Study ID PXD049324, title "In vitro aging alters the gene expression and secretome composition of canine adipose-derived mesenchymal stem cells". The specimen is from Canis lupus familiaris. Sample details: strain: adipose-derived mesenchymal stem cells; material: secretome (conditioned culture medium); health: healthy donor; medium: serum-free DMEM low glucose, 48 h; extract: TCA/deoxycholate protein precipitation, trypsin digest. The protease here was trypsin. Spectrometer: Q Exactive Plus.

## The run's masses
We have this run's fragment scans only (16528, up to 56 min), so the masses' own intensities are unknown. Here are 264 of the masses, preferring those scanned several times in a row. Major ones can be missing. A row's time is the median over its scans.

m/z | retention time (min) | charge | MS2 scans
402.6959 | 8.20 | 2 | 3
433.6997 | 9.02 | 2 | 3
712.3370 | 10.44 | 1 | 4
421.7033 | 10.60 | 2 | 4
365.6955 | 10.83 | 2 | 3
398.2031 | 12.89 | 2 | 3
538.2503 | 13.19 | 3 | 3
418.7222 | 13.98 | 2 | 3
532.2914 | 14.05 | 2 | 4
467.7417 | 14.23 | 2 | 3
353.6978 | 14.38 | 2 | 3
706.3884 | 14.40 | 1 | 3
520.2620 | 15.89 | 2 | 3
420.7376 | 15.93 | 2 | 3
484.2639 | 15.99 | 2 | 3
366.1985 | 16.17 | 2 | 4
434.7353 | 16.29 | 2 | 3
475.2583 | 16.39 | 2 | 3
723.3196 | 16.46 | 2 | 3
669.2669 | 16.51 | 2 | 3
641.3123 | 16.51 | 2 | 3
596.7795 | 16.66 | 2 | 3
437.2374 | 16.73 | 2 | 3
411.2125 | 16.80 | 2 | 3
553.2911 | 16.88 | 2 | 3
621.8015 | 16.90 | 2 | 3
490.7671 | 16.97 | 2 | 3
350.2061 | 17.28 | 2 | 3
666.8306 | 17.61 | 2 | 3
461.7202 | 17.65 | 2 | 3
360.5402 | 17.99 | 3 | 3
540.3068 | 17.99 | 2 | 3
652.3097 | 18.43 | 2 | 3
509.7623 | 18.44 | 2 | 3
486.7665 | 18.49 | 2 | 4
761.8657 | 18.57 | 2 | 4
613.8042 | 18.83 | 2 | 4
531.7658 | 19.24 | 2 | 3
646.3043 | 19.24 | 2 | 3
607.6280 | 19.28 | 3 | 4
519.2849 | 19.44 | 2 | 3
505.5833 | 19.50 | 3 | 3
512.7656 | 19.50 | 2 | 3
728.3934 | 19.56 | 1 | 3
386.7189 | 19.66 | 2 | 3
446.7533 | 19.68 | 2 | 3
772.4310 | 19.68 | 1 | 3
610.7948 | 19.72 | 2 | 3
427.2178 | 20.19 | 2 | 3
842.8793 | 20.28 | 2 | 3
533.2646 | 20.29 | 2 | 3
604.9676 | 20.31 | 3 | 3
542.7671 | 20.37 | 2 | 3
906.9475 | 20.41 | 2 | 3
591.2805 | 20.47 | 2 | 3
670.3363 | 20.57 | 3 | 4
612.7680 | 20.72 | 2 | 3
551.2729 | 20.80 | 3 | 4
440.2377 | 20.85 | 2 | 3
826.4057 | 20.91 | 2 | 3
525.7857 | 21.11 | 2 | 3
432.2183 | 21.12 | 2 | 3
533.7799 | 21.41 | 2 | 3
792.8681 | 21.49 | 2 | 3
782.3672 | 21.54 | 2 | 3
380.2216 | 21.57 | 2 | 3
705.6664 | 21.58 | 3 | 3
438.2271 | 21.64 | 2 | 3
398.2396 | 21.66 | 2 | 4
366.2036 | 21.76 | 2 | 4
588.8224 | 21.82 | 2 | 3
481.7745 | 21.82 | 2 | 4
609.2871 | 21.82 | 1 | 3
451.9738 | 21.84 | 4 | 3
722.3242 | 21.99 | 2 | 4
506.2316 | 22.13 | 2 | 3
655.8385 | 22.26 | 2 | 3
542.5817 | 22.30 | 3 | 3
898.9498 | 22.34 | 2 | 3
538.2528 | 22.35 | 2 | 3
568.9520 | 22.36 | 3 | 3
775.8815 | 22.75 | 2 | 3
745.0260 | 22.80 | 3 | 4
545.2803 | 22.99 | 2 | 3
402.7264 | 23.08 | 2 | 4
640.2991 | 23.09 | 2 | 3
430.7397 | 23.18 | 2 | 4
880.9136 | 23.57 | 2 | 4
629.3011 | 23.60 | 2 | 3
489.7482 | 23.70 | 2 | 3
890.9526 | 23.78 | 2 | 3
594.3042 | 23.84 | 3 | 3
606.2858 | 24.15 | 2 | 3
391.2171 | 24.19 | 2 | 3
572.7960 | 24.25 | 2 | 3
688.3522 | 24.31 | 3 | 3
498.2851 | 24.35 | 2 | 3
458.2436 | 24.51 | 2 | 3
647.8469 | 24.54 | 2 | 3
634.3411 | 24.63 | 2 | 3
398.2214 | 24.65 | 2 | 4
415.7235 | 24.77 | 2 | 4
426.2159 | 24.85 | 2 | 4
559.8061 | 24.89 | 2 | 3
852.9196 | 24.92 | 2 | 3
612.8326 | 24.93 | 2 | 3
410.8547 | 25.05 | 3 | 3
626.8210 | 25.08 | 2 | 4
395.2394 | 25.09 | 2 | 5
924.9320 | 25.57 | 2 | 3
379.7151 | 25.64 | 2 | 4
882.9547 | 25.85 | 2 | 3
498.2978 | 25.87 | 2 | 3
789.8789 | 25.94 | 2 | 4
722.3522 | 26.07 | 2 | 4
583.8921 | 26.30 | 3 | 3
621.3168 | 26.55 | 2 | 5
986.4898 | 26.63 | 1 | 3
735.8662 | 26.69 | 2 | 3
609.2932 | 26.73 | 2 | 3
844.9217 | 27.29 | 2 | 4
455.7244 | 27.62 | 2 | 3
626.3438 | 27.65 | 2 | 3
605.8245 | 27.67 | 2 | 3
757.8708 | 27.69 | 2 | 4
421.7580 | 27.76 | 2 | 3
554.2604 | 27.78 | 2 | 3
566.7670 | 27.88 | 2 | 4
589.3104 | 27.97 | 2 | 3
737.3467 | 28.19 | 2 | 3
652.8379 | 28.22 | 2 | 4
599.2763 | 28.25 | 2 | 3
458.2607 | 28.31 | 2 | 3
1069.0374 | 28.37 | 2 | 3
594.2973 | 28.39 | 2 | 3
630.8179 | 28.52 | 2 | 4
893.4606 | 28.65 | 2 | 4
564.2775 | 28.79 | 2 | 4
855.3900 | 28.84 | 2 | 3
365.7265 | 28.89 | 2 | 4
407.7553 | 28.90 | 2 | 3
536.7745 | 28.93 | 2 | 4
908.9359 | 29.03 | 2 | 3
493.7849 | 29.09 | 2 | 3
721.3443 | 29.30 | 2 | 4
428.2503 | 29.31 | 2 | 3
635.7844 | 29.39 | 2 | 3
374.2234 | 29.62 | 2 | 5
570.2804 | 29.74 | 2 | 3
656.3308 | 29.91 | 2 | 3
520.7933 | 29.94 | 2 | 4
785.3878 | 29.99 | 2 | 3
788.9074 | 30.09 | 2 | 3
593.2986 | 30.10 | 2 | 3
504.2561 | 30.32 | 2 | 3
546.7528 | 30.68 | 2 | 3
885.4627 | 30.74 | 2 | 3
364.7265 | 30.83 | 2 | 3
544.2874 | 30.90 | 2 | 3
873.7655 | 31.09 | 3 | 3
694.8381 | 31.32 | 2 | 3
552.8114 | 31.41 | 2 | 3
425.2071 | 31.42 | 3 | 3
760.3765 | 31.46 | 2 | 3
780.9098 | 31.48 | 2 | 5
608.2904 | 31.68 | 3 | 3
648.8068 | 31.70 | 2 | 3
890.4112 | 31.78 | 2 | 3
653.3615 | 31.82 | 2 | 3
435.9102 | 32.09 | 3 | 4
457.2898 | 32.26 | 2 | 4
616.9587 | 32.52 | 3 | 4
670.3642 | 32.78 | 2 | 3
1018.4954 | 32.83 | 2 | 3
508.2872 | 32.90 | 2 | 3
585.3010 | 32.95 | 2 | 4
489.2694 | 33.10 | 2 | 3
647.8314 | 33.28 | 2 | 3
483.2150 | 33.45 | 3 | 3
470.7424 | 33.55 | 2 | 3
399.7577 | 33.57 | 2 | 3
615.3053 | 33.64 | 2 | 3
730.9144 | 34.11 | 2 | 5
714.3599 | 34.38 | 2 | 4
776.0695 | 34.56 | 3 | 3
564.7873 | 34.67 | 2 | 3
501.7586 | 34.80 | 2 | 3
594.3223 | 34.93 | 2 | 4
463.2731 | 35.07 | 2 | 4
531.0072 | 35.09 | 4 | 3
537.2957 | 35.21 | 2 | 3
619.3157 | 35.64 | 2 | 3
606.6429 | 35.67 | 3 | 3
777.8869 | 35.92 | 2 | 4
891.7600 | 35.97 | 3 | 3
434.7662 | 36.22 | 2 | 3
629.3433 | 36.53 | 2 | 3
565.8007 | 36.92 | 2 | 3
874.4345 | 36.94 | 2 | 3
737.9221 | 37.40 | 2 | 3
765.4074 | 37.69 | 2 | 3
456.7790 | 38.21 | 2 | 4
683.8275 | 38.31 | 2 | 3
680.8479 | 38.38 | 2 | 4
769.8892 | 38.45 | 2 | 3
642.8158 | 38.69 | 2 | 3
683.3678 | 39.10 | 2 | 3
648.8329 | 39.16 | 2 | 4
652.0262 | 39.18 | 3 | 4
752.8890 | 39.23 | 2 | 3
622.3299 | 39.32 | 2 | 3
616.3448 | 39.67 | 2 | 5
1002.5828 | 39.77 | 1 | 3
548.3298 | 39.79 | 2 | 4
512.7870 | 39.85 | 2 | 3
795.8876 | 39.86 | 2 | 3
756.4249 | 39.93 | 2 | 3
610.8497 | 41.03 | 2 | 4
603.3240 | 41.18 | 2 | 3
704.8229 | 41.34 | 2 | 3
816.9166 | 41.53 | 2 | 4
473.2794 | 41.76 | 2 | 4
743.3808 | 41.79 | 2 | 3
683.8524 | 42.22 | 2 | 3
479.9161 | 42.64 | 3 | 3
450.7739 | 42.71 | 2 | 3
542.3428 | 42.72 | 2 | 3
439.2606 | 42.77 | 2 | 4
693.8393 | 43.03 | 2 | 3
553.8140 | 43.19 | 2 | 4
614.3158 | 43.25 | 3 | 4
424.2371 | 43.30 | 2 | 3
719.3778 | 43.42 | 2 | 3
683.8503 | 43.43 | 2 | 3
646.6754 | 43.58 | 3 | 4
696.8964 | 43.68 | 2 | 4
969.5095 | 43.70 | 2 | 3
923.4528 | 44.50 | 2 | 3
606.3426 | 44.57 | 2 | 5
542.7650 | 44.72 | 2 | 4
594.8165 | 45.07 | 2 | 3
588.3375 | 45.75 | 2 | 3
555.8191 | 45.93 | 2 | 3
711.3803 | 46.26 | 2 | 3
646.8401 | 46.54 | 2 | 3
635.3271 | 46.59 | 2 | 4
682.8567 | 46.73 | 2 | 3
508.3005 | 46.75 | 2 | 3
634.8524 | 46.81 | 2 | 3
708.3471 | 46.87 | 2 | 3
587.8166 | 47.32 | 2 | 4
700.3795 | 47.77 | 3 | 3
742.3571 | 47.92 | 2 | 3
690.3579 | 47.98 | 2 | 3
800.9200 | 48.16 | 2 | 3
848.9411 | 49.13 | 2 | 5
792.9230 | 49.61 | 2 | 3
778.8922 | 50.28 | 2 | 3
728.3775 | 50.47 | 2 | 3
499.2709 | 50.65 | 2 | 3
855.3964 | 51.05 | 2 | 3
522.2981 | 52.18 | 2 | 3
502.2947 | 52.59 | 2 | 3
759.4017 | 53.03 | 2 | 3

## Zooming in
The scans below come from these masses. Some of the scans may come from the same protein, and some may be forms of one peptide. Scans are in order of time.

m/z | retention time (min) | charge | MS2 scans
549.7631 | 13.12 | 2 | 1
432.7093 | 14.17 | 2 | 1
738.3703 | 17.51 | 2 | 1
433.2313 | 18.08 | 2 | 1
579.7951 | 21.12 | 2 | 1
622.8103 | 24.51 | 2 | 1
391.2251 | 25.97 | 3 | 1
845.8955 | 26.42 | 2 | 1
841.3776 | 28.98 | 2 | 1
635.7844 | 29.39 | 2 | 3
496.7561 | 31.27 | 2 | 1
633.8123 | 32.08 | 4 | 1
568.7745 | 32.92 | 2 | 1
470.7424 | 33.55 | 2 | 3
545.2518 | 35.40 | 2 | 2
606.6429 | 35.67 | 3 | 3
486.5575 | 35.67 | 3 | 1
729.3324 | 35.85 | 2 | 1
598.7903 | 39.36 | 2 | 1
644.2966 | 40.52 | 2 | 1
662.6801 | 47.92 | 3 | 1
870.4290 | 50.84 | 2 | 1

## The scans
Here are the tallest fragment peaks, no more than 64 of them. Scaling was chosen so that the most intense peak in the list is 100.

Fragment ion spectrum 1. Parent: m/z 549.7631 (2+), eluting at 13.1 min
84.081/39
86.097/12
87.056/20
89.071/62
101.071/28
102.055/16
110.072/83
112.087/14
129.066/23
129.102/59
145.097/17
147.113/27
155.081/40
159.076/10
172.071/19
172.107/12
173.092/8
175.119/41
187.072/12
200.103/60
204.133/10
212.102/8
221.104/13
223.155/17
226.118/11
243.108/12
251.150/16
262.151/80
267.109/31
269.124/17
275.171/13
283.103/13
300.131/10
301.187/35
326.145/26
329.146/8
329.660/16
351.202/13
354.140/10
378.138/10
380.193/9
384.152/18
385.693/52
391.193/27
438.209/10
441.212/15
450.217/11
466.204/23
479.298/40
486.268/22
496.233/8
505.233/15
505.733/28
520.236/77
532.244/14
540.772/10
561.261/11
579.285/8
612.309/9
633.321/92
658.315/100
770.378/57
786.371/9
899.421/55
Leading candidate: AQEHIEESR, probability 99%
Source protein: Fibroblast activation protein alpha (FAP, A0A8C0NKP1)
Annotated peaks:
mz,ion
175.119,y1
262.151,y2
391.193,y3
520.236,y4
633.321,y5
770.378,y6
385.693,y6²⁺
899.421,y7
450.217,y7²⁺
200.103,b2
329.146,b3
466.204,b4
579.285,b5
441.212,y7-H2O²⁺
505.233,y8-H2O²⁺
505.733,y8-NH3²⁺
172.107,a2
438.209,a4
223.155,int. HI-CO
251.150,int. HI
267.109,int. EH
380.193,int. EHI
86.097,immonium L/I
101.071,immonium Q
102.055,immonium E
110.072,immonium H
112.087,immonium R-NH3

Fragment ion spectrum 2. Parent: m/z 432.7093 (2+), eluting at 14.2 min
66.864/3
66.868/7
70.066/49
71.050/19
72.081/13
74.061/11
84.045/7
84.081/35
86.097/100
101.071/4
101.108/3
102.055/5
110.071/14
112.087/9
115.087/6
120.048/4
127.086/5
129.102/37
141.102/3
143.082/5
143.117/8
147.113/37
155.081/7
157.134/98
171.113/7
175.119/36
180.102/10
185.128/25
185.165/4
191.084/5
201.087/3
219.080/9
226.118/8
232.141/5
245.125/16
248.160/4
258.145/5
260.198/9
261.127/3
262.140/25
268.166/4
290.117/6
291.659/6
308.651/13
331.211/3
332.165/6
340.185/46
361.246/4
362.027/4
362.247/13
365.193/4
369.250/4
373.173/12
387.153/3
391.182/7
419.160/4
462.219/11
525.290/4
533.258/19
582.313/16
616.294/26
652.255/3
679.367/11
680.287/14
Leading candidate: ALM(ox)AAEDK, probability 99%
Source protein: Tropomyosin 1 (A0A8C0MNT1)
Annotated peaks:
mz,ion
147.113,y1
262.140,y2
391.182,y3
462.219,y4
533.258,y5
680.287,y6
185.128,b2
332.165,b3
129.102,y1-H2O
373.173,y3-H2O
616.294,y6-CH4SO
268.166,b3-CH4SO
157.134,a2
290.117,int. M(ox)AA
387.153,int. AAED
419.160,int. M(ox)AAE
84.045,immonium E-H2O
84.081,immonium K-NH3
86.097,immonium L/I
101.108,immonium K
102.055,immonium E

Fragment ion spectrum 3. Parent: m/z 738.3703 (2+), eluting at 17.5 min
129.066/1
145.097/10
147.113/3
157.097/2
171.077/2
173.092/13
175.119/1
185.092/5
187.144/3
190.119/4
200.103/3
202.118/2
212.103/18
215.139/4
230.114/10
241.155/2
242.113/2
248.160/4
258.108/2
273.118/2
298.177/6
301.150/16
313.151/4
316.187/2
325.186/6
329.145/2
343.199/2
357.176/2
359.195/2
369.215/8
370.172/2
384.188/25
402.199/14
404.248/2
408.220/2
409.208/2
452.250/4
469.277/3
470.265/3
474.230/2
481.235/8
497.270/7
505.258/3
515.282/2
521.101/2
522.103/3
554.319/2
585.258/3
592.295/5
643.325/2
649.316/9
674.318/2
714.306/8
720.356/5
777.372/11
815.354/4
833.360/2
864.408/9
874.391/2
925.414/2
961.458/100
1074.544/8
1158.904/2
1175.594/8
Leading candidate: TAQTLPSGAGSQETK, probability 99%
Source protein: Serine/threonine-protein kinase OSR1 (OXSR1, A0A8P0NZQ8)
Annotated peaks:
mz,ion
147.113,y1
248.160,y2
505.258,y4
592.295,y5
649.316,y6
720.356,y7
777.372,y8
864.408,y9
961.458,y10
481.235,y10²⁺
1074.544,y11
1175.594,y12
173.092,b2
301.150,b3
402.199,b4
515.282,b5
359.195,y3-H2O
643.325,y13-H2O²⁺
384.188,b4-H2O
497.270,b5-H2O
145.097,a2
129.066,int. GA
157.097,int. PS-CO
185.092,int. PS
187.144,int. TL-CO
200.103,int. AQ
202.118,int. QT-CO
212.103,int. QT-H2O
215.139,int. TL
230.114,int. QT
242.113,int. PSG
258.108,int. QE
273.118,int. GSQ
298.177,int. LPS
313.151,int. PSGA
325.186,int. QTL-H2O
343.199,int. QTL
370.172,int. PSGAG

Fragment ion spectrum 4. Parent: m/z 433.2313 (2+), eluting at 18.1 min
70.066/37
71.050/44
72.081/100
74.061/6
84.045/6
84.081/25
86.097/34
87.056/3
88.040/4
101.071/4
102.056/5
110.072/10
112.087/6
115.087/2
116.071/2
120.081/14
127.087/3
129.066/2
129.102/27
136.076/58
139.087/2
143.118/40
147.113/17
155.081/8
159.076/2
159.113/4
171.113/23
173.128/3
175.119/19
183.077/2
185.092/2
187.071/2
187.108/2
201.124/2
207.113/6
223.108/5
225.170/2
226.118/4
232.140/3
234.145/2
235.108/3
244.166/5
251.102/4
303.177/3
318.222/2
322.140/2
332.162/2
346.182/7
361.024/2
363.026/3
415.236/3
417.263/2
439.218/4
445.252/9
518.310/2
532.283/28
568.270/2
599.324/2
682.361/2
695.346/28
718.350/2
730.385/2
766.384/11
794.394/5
Leading candidate: VAYSVNGR, probability 99%
Source protein: Hyaluronan and proteoglycan link protein 3 (MFGE8, A0A8P0P7S2)
Annotated peaks:
mz,ion
175.119,y1
232.140,y2
346.182,y3
445.252,y4
532.283,y5
695.346,y6
766.384,y7
171.113,b2
143.118,a2
159.113,int. SV-CO
187.108,int. SV
207.113,int. AY-CO
223.108,int. YS-CO
235.108,int. AY
251.102,int. YS
322.140,int. AYS
72.081,immonium V
87.056,immonium N
112.087,immonium R-NH3
136.076,immonium Y

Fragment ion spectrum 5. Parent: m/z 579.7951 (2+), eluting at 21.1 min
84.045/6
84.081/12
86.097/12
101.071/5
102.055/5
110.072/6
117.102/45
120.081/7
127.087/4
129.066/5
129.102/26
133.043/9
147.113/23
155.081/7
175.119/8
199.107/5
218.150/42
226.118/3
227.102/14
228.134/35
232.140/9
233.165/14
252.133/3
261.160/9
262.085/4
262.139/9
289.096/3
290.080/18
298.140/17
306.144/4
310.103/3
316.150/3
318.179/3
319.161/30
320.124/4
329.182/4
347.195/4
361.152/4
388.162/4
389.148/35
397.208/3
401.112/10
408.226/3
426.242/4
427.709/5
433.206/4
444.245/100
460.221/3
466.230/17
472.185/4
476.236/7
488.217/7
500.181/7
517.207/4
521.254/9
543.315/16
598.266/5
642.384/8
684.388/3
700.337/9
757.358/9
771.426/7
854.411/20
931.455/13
Leading candidate: VQC(cam)EVVPEAK, probability 99%
Source protein: Galectin (LGALS1, A0A8P0SV03)
Annotated peaks:
mz,ion
147.113,y1
218.150,y2
347.195,y3
444.245,y4
543.315,y5
642.384,y6
771.426,y7
931.455,y8
466.230,y8²⁺
228.134,b2
388.162,b3
517.207,b4
129.102,y1-H2O
329.182,y3-H2O
521.254,y9-H2O²⁺
500.181,b4-NH3
598.266,b5-H2O
199.107,int. PE-CO
227.102,int. PE
262.085,int. C(cam)E-CO
289.096,int. QC(cam)
290.080,int. C(cam)E
298.140,int. PEA
389.148,int. C(cam)EV
397.208,int. VPEA
488.217,int. C(cam)EVV
84.045,immonium E-H2O
84.081,immonium K-NH3
101.071,immonium Q
102.055,immonium E
133.043,immonium C(cam)

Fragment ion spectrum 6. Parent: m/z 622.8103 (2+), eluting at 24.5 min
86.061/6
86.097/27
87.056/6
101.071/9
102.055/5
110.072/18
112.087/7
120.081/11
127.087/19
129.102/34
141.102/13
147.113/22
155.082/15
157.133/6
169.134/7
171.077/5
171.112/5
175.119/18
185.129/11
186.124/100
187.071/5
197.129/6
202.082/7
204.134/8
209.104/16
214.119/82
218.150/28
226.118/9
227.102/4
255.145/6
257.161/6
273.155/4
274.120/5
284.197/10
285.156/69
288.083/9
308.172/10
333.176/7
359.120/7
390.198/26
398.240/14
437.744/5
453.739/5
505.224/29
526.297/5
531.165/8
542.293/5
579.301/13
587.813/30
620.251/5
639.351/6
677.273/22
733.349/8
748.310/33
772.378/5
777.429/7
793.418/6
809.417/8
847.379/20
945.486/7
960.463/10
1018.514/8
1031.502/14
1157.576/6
Leading candidate: NVALVAGDN(deam)GDAK, probability 99%
Source protein: Extracellular matrix protein 1 (ECM1, A0A8I3P5P0)
Annotated peaks:
mz,ion
147.113,y1
218.150,y2
333.176,y3
390.198,y4
505.224,y5
620.251,y6
677.273,y7
748.310,y8
847.379,y9
960.463,y10
1031.502,y11
214.119,b2
285.156,b3
398.240,b4
129.102,y1-H2O
87.056,a1
186.124,a2
257.161,a3
157.133,int. AL-CO
171.112,int. VA
185.129,int. AL
187.071,int. DA
284.197,int. VAL
288.083,int. GDN(deam)
359.120,int. AGDN(deam)
86.097,immonium L/I

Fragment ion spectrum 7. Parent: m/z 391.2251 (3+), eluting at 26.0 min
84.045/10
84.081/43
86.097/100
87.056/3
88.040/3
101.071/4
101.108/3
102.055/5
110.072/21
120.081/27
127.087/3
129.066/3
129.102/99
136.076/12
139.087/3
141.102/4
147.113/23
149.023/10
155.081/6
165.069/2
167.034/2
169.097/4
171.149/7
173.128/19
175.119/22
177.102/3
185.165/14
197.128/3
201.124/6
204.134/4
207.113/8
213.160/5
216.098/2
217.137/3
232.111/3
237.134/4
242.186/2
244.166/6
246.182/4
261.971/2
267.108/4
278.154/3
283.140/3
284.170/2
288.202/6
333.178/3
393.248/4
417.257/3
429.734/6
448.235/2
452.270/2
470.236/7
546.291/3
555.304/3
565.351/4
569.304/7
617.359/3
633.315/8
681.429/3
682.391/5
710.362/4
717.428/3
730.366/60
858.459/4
Leading candidate: LSLKPGQC(cam)LR, probability 99%
Source protein: Galectin (LGALS1, A0A8P0SV03)
Annotated peaks:
mz,ion
175.119,y1
288.202,y2
448.235,y3
633.315,y5
730.366,y6
858.459,y7
429.734,y7²⁺
201.124,b2
173.128,a2
283.140,int. PGQ
84.045,immonium Q-NH3
84.081,immonium K-NH3
86.097,immonium L/I
101.071,immonium Q
101.108,immonium K

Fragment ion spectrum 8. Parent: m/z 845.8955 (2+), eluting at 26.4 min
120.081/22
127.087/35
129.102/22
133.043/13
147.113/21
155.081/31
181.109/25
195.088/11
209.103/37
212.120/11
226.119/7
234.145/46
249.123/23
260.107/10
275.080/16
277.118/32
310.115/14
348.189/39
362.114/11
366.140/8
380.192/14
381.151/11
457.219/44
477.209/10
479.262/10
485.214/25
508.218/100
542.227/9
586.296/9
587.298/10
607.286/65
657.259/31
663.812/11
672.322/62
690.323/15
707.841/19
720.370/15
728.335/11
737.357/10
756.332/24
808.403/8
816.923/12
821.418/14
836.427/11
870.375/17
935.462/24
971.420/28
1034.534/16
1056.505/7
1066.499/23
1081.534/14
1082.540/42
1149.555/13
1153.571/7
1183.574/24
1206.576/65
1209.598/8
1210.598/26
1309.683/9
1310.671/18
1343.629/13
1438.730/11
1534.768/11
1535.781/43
Leading candidate: FEAHGDVNTIVC(cam)NSK, probability 99%
Source protein: Galectin (LGALS1, A0A8P0SV03)
Annotated peaks:
mz,ion
147.113,y1
234.145,y2
348.189,y3
508.218,y4
607.286,y5
720.370,y6
821.418,y7
935.462,y8
1034.534,y9
1149.555,y10
1206.576,y11
672.322,y12²⁺
707.841,y13²⁺
277.118,b2
485.214,b4
657.259,b6
756.332,b7
870.375,b8
971.420,b9
1183.574,b11
129.102,y1-H2O
663.812,y12-NH3²⁺
477.209,b9-H2O²⁺
1066.499,b10-H2O
249.123,a2
457.219,a4
728.335,a7
181.109,int. AH-CO
195.088,int. HG
209.103,int. AH
260.107,int. VC(cam)
275.080,int. C(cam)N
310.115,int. HGD
362.114,int. C(cam)NS
381.151,int. AHGD
120.081,immonium F
133.043,immonium C(cam)
Further peaks fit a co-eluting peptide: GPPGAVGAPGVNGAPGEAGR (2+), giving b2 155.081, b5 380.192, b6 479.262, y6 586.296, y12 1081.534, y14 1209.598

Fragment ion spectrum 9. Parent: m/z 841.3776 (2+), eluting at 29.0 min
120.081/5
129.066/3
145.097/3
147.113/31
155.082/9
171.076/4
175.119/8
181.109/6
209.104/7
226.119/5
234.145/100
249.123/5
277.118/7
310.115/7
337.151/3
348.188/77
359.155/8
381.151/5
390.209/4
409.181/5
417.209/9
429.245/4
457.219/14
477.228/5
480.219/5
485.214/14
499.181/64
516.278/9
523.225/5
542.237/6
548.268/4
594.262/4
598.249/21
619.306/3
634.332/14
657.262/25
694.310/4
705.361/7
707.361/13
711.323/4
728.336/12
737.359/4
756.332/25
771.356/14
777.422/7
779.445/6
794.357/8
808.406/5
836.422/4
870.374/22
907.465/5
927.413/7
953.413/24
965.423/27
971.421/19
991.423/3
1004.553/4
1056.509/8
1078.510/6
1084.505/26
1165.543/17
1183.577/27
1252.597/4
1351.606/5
Against scan 8, this peptide measures about 9.04 Da lighter. Recurring here: scan 8's b6, b7, b8, b9, b11, y1, y2 and y3. Moved by the same mass: scan 8's y4 to 499.181, y5 to 598.249.
Leading candidate: FEAHGDVNTIVC(triox)NSK, probability 85%
Source protein: Galectin (LGALS1, A0A8P0SV03)
Annotated peaks:
mz,ion
147.113,y1
234.145,y2
348.188,y3
499.181,y4
598.249,y5
277.118,b2
485.214,b4
542.237,b5
657.262,b6
756.332,b7
870.374,b8
971.421,b9
1084.505,b10
1183.577,b11
694.310,y6-NH3
953.413,b9-H2O
249.123,a2
457.219,a4
728.336,a7
1056.509,a10
181.109,int. AH-CO
209.104,int. AH
310.115,int. HGD
381.151,int. AHGD
409.181,int. HGDV
120.081,immonium F

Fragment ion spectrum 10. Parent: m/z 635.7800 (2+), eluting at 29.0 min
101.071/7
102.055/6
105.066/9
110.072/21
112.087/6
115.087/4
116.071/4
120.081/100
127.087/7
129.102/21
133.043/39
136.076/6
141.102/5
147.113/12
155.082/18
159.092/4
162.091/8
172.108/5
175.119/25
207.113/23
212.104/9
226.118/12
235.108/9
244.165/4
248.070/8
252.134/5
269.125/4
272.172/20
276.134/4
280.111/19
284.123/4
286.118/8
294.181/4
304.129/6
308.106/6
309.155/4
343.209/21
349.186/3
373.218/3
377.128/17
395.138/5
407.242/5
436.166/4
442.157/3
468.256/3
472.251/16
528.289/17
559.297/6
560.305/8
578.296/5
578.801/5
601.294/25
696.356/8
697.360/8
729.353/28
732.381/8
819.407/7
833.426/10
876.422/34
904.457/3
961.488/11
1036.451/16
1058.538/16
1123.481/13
Leading candidate: FSC(cam)FQEEAPR, probability 99%
Source protein: Extracellular matrix protein 1 (ECM1, A0A8I3P5P0)
Annotated peaks:
mz,ion
175.119,y1
272.172,y2
343.209,y3
472.251,y4
601.294,y5
729.353,y6
876.422,y7
1036.451,y8
1123.481,y9
235.108,b2
395.138,b3
377.128,b3-H2O
207.113,a2
248.070,int. SC(cam)
276.134,int. FQ
280.111,int. C(cam)F-CO
308.106,int. C(cam)F
436.166,int. C(cam)FQ
101.071,immonium Q
102.055,immonium E
112.087,immonium R-NH3
120.081,immonium F
133.043,immonium C(cam)

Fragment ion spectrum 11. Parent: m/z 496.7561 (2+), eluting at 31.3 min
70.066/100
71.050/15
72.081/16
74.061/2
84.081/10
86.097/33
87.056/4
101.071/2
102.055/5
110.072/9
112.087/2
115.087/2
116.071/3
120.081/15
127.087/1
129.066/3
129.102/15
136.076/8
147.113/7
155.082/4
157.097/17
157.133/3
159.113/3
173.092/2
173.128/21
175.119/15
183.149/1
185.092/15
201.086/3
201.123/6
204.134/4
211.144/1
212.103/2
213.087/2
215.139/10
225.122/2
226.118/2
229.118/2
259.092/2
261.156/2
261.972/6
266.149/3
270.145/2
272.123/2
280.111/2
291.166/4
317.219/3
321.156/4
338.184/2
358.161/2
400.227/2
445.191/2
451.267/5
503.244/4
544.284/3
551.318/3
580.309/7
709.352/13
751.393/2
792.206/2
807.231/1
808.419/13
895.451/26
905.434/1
Leading candidate: PSVEELYR, probability 99%
Source protein: Apoptosis inhibitor 5 (API5, A0A8P0SC54)
Annotated peaks:
mz,ion
175.119,y1
338.184,y2
451.267,y3
580.309,y4
709.352,y5
808.419,y6
895.451,y7
185.092,b2
321.156,y2-NH3
266.149,b3-H2O
157.097,a2
201.123,int. VE-CO
229.118,int. VE
259.092,int. EE
358.161,int. VEE
445.191,int. SVEE
70.066,immonium P
72.081,immonium V
86.097,immonium L/I
102.055,immonium E
112.087,immonium R-NH3
136.076,immonium Y

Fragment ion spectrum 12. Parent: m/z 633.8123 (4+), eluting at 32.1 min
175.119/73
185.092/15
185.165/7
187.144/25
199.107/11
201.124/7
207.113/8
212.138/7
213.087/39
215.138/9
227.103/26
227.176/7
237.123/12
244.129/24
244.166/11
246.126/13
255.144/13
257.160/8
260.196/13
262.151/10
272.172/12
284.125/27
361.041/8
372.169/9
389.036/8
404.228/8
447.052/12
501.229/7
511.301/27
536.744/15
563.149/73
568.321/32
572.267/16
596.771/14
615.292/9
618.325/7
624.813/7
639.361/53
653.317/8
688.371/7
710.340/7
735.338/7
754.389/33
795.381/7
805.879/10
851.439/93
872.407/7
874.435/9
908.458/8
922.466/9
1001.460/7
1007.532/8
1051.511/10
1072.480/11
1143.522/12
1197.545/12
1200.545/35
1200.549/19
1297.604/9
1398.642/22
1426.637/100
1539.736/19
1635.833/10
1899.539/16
Leading candidate: YAHSLYHEAAGPELAAPDAGPAAPR, probability 99%
Source protein: protein-lysine 6-oxidase (A0A8C0Z190)
Annotated peaks:
mz,ion
175.119,y1
272.172,y2
511.301,y5
568.321,y6
639.361,y7
754.389,y8
851.439,y9
922.466,y10
618.325,y13²⁺
372.169,b3
735.338,b6
872.407,b7
1001.460,b8
501.229,b8²⁺
1072.480,b9
536.744,b9²⁺
1143.522,b10
572.267,b10²⁺
1200.545,b11
1297.604,b12
1426.637,b13
1539.736,b14
805.879,b15²⁺
255.144,y2-NH3
207.113,a2
1398.642,a13
185.092,int. PD-CO
199.107,int. PE-CO
201.124,int. SL
213.087,int. PD
227.103,int. PE
284.125,int. GPE

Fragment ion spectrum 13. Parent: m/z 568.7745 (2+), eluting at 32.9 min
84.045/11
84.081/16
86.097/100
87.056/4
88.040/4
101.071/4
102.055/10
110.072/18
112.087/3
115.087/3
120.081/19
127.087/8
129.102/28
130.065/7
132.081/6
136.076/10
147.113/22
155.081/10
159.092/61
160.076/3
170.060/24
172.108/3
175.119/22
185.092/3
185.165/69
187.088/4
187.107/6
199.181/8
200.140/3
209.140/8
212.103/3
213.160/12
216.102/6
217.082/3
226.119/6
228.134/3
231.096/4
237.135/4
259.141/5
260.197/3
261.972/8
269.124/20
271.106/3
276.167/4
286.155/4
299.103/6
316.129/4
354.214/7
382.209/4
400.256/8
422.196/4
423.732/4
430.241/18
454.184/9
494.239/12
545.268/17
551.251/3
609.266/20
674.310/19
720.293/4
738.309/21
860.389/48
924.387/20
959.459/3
Leading candidate: LVWEDAM(ox)TR, probability 99%
Source protein: Extracellular matrix protein 1 (ECM1, A0A8I3P5P0)
Annotated peaks:
mz,ion
175.119,y1
276.167,y2
494.239,y4
609.266,y5
738.309,y6
924.387,y7
213.160,b2
259.141,y2-NH3
430.241,y4-CH4SO
545.268,y5-CH4SO
674.310,y6-CH4SO
720.293,y6-H2O
860.389,y7-CH4SO
454.184,y7-NH3²⁺
959.459,y8-CH4SO
185.165,a2
286.155,int. VW
316.129,int. WE
84.045,immonium E-H2O
86.097,immonium L/I
88.040,immonium D
102.055,immonium E
112.087,immonium R-NH3
159.092,immonium W

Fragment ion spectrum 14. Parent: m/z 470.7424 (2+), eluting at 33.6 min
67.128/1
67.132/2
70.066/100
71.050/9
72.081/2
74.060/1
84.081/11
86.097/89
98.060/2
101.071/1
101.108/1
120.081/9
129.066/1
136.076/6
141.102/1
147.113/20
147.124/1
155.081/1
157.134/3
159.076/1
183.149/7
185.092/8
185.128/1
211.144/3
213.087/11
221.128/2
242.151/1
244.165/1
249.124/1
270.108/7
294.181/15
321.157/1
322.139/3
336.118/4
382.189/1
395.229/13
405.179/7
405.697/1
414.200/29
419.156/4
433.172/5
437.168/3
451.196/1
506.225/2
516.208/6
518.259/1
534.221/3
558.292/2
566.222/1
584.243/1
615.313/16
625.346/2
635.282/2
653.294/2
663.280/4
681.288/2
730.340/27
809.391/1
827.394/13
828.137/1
Leading candidate: LPDGYTFK, probability 99%
Source protein: Galectin (LGALS1, A0A8P0SV03)
Annotated peaks:
mz,ion
147.113,y1
294.181,y2
395.229,y3
558.292,y4
615.313,y5
730.340,y6
827.394,y7
414.200,y7²⁺
211.144,b2
183.149,a2
185.092,int. PD-CO
213.087,int. PD
221.128,int. TF-CO
249.124,int. TF
270.108,int. PDG
322.139,int. GYT
336.118,int. DGY
433.172,int. PDGY
437.168,int. DGYT
534.221,int. PDGYT
681.288,int. PDGYTF
70.066,immonium P
74.060,immonium T
84.081,immonium K-NH3
86.097,immonium L/I
101.108,immonium K
120.081,immonium F
136.076,immonium Y

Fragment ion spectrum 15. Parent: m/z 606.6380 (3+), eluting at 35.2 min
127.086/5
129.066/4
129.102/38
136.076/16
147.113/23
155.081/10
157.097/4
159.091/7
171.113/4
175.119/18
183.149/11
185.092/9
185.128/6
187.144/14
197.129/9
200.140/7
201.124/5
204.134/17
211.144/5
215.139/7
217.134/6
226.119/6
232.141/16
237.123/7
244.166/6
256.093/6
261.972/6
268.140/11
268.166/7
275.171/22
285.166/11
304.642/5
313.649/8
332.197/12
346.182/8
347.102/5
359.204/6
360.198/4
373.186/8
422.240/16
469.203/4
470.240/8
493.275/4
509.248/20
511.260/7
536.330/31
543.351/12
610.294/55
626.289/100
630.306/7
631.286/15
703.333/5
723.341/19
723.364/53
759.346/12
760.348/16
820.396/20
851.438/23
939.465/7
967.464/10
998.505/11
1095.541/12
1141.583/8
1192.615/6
Leading candidate: QRPEDPPFQITYNGR, probability 99%
Source protein: Fibroblast activation protein alpha (FAP, A0A8C0NKP1)
Annotated peaks:
mz,ion
175.119,y1
232.141,y2
346.182,y3
509.248,y4
610.294,y5
851.438,y7
998.505,y8
1192.615,y10
285.166,b2
511.260,b4
626.289,b5
313.649,b5²⁺
723.341,b6
820.396,b7
967.464,b8
268.140,b2-NH3
304.642,b5-H2O²⁺
939.465,a8
187.144,int. IT-CO
197.129,int. IT-H2O
215.139,int. IT
373.186,int. PFQ
470.240,int. PPFQ
136.076,immonium Y

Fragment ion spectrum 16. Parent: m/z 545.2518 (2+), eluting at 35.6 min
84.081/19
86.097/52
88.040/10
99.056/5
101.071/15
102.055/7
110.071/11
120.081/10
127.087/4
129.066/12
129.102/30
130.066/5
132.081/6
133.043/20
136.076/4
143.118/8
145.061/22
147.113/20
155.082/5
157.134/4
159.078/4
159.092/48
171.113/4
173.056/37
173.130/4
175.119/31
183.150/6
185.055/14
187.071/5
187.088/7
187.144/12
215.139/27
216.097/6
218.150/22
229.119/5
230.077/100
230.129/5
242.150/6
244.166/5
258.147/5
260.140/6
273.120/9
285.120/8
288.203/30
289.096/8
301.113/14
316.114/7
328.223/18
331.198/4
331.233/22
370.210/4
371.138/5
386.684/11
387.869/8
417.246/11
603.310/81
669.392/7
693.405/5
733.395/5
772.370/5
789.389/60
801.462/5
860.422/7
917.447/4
Leading candidate: DGGAWGEELR, probability 99%
Source protein: Galectin (LGALS1, A0A8P0SV03)
Annotated peaks:
mz,ion
175.119,y1
288.203,y2
417.246,y3
603.310,y5
789.389,y6
860.422,y7
917.447,y8
173.056,b2
230.077,b3
301.113,b4
386.684,y6-NH3²⁺
88.040,a1
145.061,a2
273.120,a4
101.071,int. GA-CO
129.066,int. GA
159.078,int. GE-CO
187.071,int. GE
316.114,int. GEE
86.097,immonium L/I
102.055,immonium E
159.092,immonium W

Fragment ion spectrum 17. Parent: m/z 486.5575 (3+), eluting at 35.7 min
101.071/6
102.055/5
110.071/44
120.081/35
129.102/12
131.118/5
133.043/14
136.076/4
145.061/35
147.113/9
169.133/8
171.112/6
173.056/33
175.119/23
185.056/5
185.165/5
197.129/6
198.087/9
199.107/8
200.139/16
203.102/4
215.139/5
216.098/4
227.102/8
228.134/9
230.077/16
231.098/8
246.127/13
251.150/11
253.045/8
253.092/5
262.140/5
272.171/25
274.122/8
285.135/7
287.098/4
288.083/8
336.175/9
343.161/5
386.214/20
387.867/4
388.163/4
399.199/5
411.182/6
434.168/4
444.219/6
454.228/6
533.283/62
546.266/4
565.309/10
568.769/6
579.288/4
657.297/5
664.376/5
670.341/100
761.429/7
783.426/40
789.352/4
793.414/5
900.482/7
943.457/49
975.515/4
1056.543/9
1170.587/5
Leading candidate: DGDNLC(cam)LHFNPR, probability 99%
Source protein: Galectin (LGALS1, A0A8P0SV03)
Annotated peaks:
mz,ion
175.119,y1
272.171,y2
386.214,y3
533.283,y4
670.341,y5
783.426,y6
943.457,y7
1056.543,y8
1170.587,y9
173.056,b2
288.083,b3
145.061,a2
200.139,int. NL-CO
228.134,int. NL
230.077,int. DN
246.127,int. LC(cam)-CO
251.150,int. LH
274.122,int. LC(cam)
285.135,int. HF
287.098,int. GDN
343.161,int. DNL
388.163,int. NLC(cam)
411.182,int. C(cam)LH
110.071,immonium H
120.081,immonium F
133.043,immonium C(cam)

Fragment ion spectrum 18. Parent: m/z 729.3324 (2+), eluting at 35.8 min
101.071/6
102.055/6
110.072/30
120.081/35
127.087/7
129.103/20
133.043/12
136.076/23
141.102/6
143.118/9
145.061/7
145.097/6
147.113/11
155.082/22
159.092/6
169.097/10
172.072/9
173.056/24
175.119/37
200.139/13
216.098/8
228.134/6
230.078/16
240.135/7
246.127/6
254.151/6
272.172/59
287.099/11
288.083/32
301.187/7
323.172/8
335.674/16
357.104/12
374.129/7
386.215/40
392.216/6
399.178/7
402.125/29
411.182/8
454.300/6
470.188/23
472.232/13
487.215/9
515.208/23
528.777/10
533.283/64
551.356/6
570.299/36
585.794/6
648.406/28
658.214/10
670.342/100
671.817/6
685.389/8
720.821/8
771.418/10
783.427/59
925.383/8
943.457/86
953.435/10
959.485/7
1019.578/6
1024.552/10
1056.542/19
Same neutral mass as scan 17, in a different charge state and at about the same time. Recurring here: that scan's y1, y2, y3, y4, y5, y6, y7 and y8.
Leading candidate: DGDNLC(cam)LHFNPR, probability 99%
Source protein: Galectin (LGALS1, A0A8P0SV03)
Annotated peaks:
mz,ion
175.119,y1
272.172,y2
386.215,y3
533.283,y4
670.342,y5
783.427,y6
392.216,y6²⁺
943.457,y7
472.232,y7²⁺
1056.542,y8
528.777,y8²⁺
585.794,y9²⁺
671.817,y11²⁺
173.056,b2
288.083,b3
402.125,b4
515.208,b5
925.383,b8
658.214,b6-NH3
145.061,a2
374.129,a4
487.215,a5
720.821,prec-NH3²⁺
200.139,int. NL-CO
228.134,int. NL
230.078,int. DN
287.099,int. GDN
399.178,int. HFN
411.182,int. C(cam)LH
110.072,immonium H
120.081,immonium F
133.043,immonium C(cam)

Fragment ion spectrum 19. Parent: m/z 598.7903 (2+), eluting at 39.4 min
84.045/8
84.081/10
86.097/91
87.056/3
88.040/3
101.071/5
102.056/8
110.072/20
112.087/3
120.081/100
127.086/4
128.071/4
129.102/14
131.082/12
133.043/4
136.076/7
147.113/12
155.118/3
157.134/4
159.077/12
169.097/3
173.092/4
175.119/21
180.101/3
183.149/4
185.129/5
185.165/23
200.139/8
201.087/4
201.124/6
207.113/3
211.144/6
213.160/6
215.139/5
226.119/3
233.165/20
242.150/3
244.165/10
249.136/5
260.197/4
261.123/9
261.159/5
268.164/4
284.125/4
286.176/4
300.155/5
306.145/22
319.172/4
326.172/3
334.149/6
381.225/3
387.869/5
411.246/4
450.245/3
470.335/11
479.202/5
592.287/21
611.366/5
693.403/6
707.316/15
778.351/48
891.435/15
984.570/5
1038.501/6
Leading candidate: SAFIADLC(cam)GSR, probability 99%
Source protein: Extracellular matrix protein 1 (ECM1, A0A8I3P5P0)
Annotated peaks:
mz,ion
175.119,y1
319.172,y3
479.202,y4
592.287,y5
707.316,y6
778.351,y7
891.435,y8
1038.501,y9
159.077,b2
306.145,b3
131.082,a2
157.134,int. IA-CO
185.129,int. IA
233.165,int. FI-CO
261.159,int. FI
300.155,int. IAD
86.097,immonium L/I
88.040,immonium D
112.087,immonium R-NH3
120.081,immonium F
133.043,immonium C(cam)

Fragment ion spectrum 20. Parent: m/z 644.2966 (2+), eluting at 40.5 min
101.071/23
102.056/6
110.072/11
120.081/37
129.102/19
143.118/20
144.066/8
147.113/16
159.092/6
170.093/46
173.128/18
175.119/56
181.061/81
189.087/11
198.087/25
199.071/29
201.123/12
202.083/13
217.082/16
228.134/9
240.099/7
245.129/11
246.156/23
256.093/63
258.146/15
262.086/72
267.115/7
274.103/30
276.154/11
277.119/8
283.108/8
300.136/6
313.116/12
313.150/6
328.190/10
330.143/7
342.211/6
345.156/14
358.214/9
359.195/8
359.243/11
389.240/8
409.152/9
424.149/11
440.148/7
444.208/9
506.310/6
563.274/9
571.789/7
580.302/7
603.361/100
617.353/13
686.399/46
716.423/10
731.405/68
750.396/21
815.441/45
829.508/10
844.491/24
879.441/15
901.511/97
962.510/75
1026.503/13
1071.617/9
Leading candidate: NM(ox)FEM(ox)PFLAR, probability 99%
Source protein: Hyaluronan and proteoglycan link protein 3 (MFGE8, A0A8P0P7S2)
Annotated peaks:
mz,ion
175.119,y1
246.156,y2
359.243,y3
506.310,y4
603.361,y5
750.396,y6
879.441,y7
1026.503,y8
262.086,b2
409.152,b3
342.211,y3-NH3
686.399,y6-CH4SO
815.441,y7-CH4SO
962.510,y8-CH4SO
198.087,b2-CH4SO
345.156,b3-CH4SO
358.214,int. PFL
102.056,immonium E
120.081,immonium F
Further peaks fit a co-eluting peptide: DTGLGLSPTASLR (2+), giving b2 217.082, b3 274.103, b5 444.208, y7 731.405, y8 844.491, y9 901.511, y11 1071.617

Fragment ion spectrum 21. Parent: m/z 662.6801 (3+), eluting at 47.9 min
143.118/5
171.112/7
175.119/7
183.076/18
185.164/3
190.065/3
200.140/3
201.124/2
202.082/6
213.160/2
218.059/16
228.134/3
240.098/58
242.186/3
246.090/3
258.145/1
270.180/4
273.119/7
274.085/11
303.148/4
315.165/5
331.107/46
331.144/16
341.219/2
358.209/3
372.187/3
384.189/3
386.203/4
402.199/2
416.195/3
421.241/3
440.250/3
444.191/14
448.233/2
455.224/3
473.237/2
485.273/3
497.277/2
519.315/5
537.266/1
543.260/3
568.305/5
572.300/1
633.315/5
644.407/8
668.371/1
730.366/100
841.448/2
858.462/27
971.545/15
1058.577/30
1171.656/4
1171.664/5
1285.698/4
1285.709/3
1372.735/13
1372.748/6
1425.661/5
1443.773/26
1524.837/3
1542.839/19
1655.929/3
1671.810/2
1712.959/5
Compared with scan 7, the neutral mass is about 814.37 Da heavier. Shared peaks include scan 7's y1, y3, y5, y6 and y7.
Leading candidate: (ac)-AC(cam)GLVASNLSLKPGQC(cam)LR, probability 99%
Source protein: a variant or close relative of Galectin (LGALS1, A0A8P0SV03)
Annotated peaks:
mz,ion
175.119,y1
448.233,y3
633.315,y5
730.366,y6
858.462,y7
971.545,y8
1058.577,y9
1171.664,y10
1285.709,y11
1372.735,y12
1443.773,y13
1542.839,y14
1655.929,y15
1712.959,y16
274.085,b2
331.107,b3
444.191,b4
543.260,b5
1524.837,y14-H2O
246.090,a2
416.195,a4
143.118,int. GL-CO
171.112,int. GL
185.164,int. LV-CO
190.065,int. C(cam)G-CO
200.140,int. NL-CO
201.124,int. LS
202.082,int. SN
213.160,int. LV
218.059,int. C(cam)G
228.134,int. NL
242.186,int. LK
258.145,int. VAS
270.180,int. GLV
273.119,int. ASN
315.165,int. SNL
331.144,int. C(cam)GL
341.219,int. GLVA
372.187,int. VASN
386.203,int. ASNL
402.199,int. SNLS

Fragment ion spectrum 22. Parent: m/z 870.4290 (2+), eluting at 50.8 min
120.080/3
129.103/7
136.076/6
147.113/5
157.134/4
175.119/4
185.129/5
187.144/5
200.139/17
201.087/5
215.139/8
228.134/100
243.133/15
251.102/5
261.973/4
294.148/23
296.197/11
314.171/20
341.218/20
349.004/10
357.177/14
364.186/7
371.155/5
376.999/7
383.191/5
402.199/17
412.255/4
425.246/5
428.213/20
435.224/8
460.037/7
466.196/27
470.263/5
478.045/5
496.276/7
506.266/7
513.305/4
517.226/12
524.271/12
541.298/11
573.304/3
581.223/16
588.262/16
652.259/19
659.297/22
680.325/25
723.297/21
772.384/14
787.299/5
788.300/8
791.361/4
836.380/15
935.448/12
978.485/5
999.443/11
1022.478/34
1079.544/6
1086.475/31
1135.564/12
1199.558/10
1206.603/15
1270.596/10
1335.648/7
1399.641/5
Leading candidate: LNLEAISYLAADGDM(ox)K, probability 99%
Source protein: Galectin (LGALS1, A0A8P0SV03)
Annotated peaks:
mz,ion
147.113,y1
294.148,y2
466.196,y4
581.223,y5
652.259,y6
723.297,y7
836.380,y8
999.443,y9
1086.475,y10
1199.558,y11
1270.596,y12
1399.641,y13
228.134,b2
341.218,b3
470.263,b4
541.298,b5
129.103,y1-H2O
402.199,y4-CH4SO
517.226,y5-CH4SO
588.262,y6-CH4SO
659.297,y7-CH4SO
772.384,y8-CH4SO
935.448,y9-CH4SO
1022.478,y10-CH4SO
1135.564,y11-CH4SO
1206.603,y12-CH4SO
1335.648,y13-CH4SO
524.271,b5-NH3
200.139,a2
513.305,a5
157.134,int. AI-CO
185.129,int. AI
201.087,int. EA
215.139,int. LE-CO
243.133,int. LE
251.102,int. SY
314.171,int. LEA
357.177,int. NLE
364.186,int. ISY
428.213,int. NLEA
435.224,int. AISY
136.076,immonium Y

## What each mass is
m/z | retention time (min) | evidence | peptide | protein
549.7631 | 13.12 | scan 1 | AQEHIEESR | FAP
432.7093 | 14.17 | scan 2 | ALM(ox)AAEDK | Tropomyosin 1 (A0A8C0MNT1)
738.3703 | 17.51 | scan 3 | TAQTLPSGAGSQETK | OXSR1
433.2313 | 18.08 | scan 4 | VAYSVNGR | MFGE8
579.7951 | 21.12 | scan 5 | VQC(cam)EVVPEAK | LGALS1
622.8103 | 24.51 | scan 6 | NVALVAGDN(deam)GDAK | ECM1
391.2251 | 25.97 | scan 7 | LSLKPGQC(cam)LR | LGALS1
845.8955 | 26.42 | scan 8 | FEAHGDVNTIVC(cam)NSK | LGALS1
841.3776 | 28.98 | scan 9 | FEAHGDVNTIVC(triox)NSK | LGALS1
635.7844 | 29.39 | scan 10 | FSC(cam)FQEEAPR | ECM1
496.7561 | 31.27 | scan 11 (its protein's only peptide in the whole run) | PSVEELYR | API5 (rests on one peptide)
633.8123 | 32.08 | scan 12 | YAHSLYHEAAGPELAAPDAGPAAPR | protein-lysine 6-oxidase (A0A8C0Z190)
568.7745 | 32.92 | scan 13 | LVWEDAM(ox)TR | ECM1
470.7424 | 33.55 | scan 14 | LPDGYTFK | LGALS1
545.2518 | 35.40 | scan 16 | DGGAWGEELR | LGALS1
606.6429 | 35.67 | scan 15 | QRPEDPPFQITYNGR | FAP
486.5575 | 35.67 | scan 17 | DGDNLC(cam)LHFNPR | LGALS1
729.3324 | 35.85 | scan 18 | DGDNLC(cam)LHFNPR | LGALS1
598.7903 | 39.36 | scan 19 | SAFIADLC(cam)GSR | ECM1
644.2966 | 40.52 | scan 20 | NM(ox)FEM(ox)PFLAR | MFGE8
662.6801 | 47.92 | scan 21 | (ac)-AC(cam)GLVASNLSLKPGQC(cam)LR | a variant or close relative of LGALS1
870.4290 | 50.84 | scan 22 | LNLEAISYLAADGDM(ox)K | LGALS1

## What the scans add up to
- Scans 1 and 15: 2 peptides of Fibroblast activation protein alpha (FAP, A0A8C0NKP1). These scans cover residues 174-188 and 335-343 of its 760 residues.
- Scans 4 and 20: 2 peptides of Hyaluronan and proteoglycan link protein 3 (MFGE8, A0A8P0P7S2). These scans cover residues 248-255 and 445-454 of its 476 residues.
- Scans 5, 7, 8, 9, 14, 16, 17, 18, 21 and 22: 8 peptides of Galectin (LGALS1, A0A8P0SV03) or of its close relatives.
- Scans 6, 10, 13 and 19: 4 peptides of Extracellular matrix protein 1 (ECM1, A0A8I3P5P0). These scans cover residues 257-265, 289-298, 488-498 and 528-540 of its 584 residues.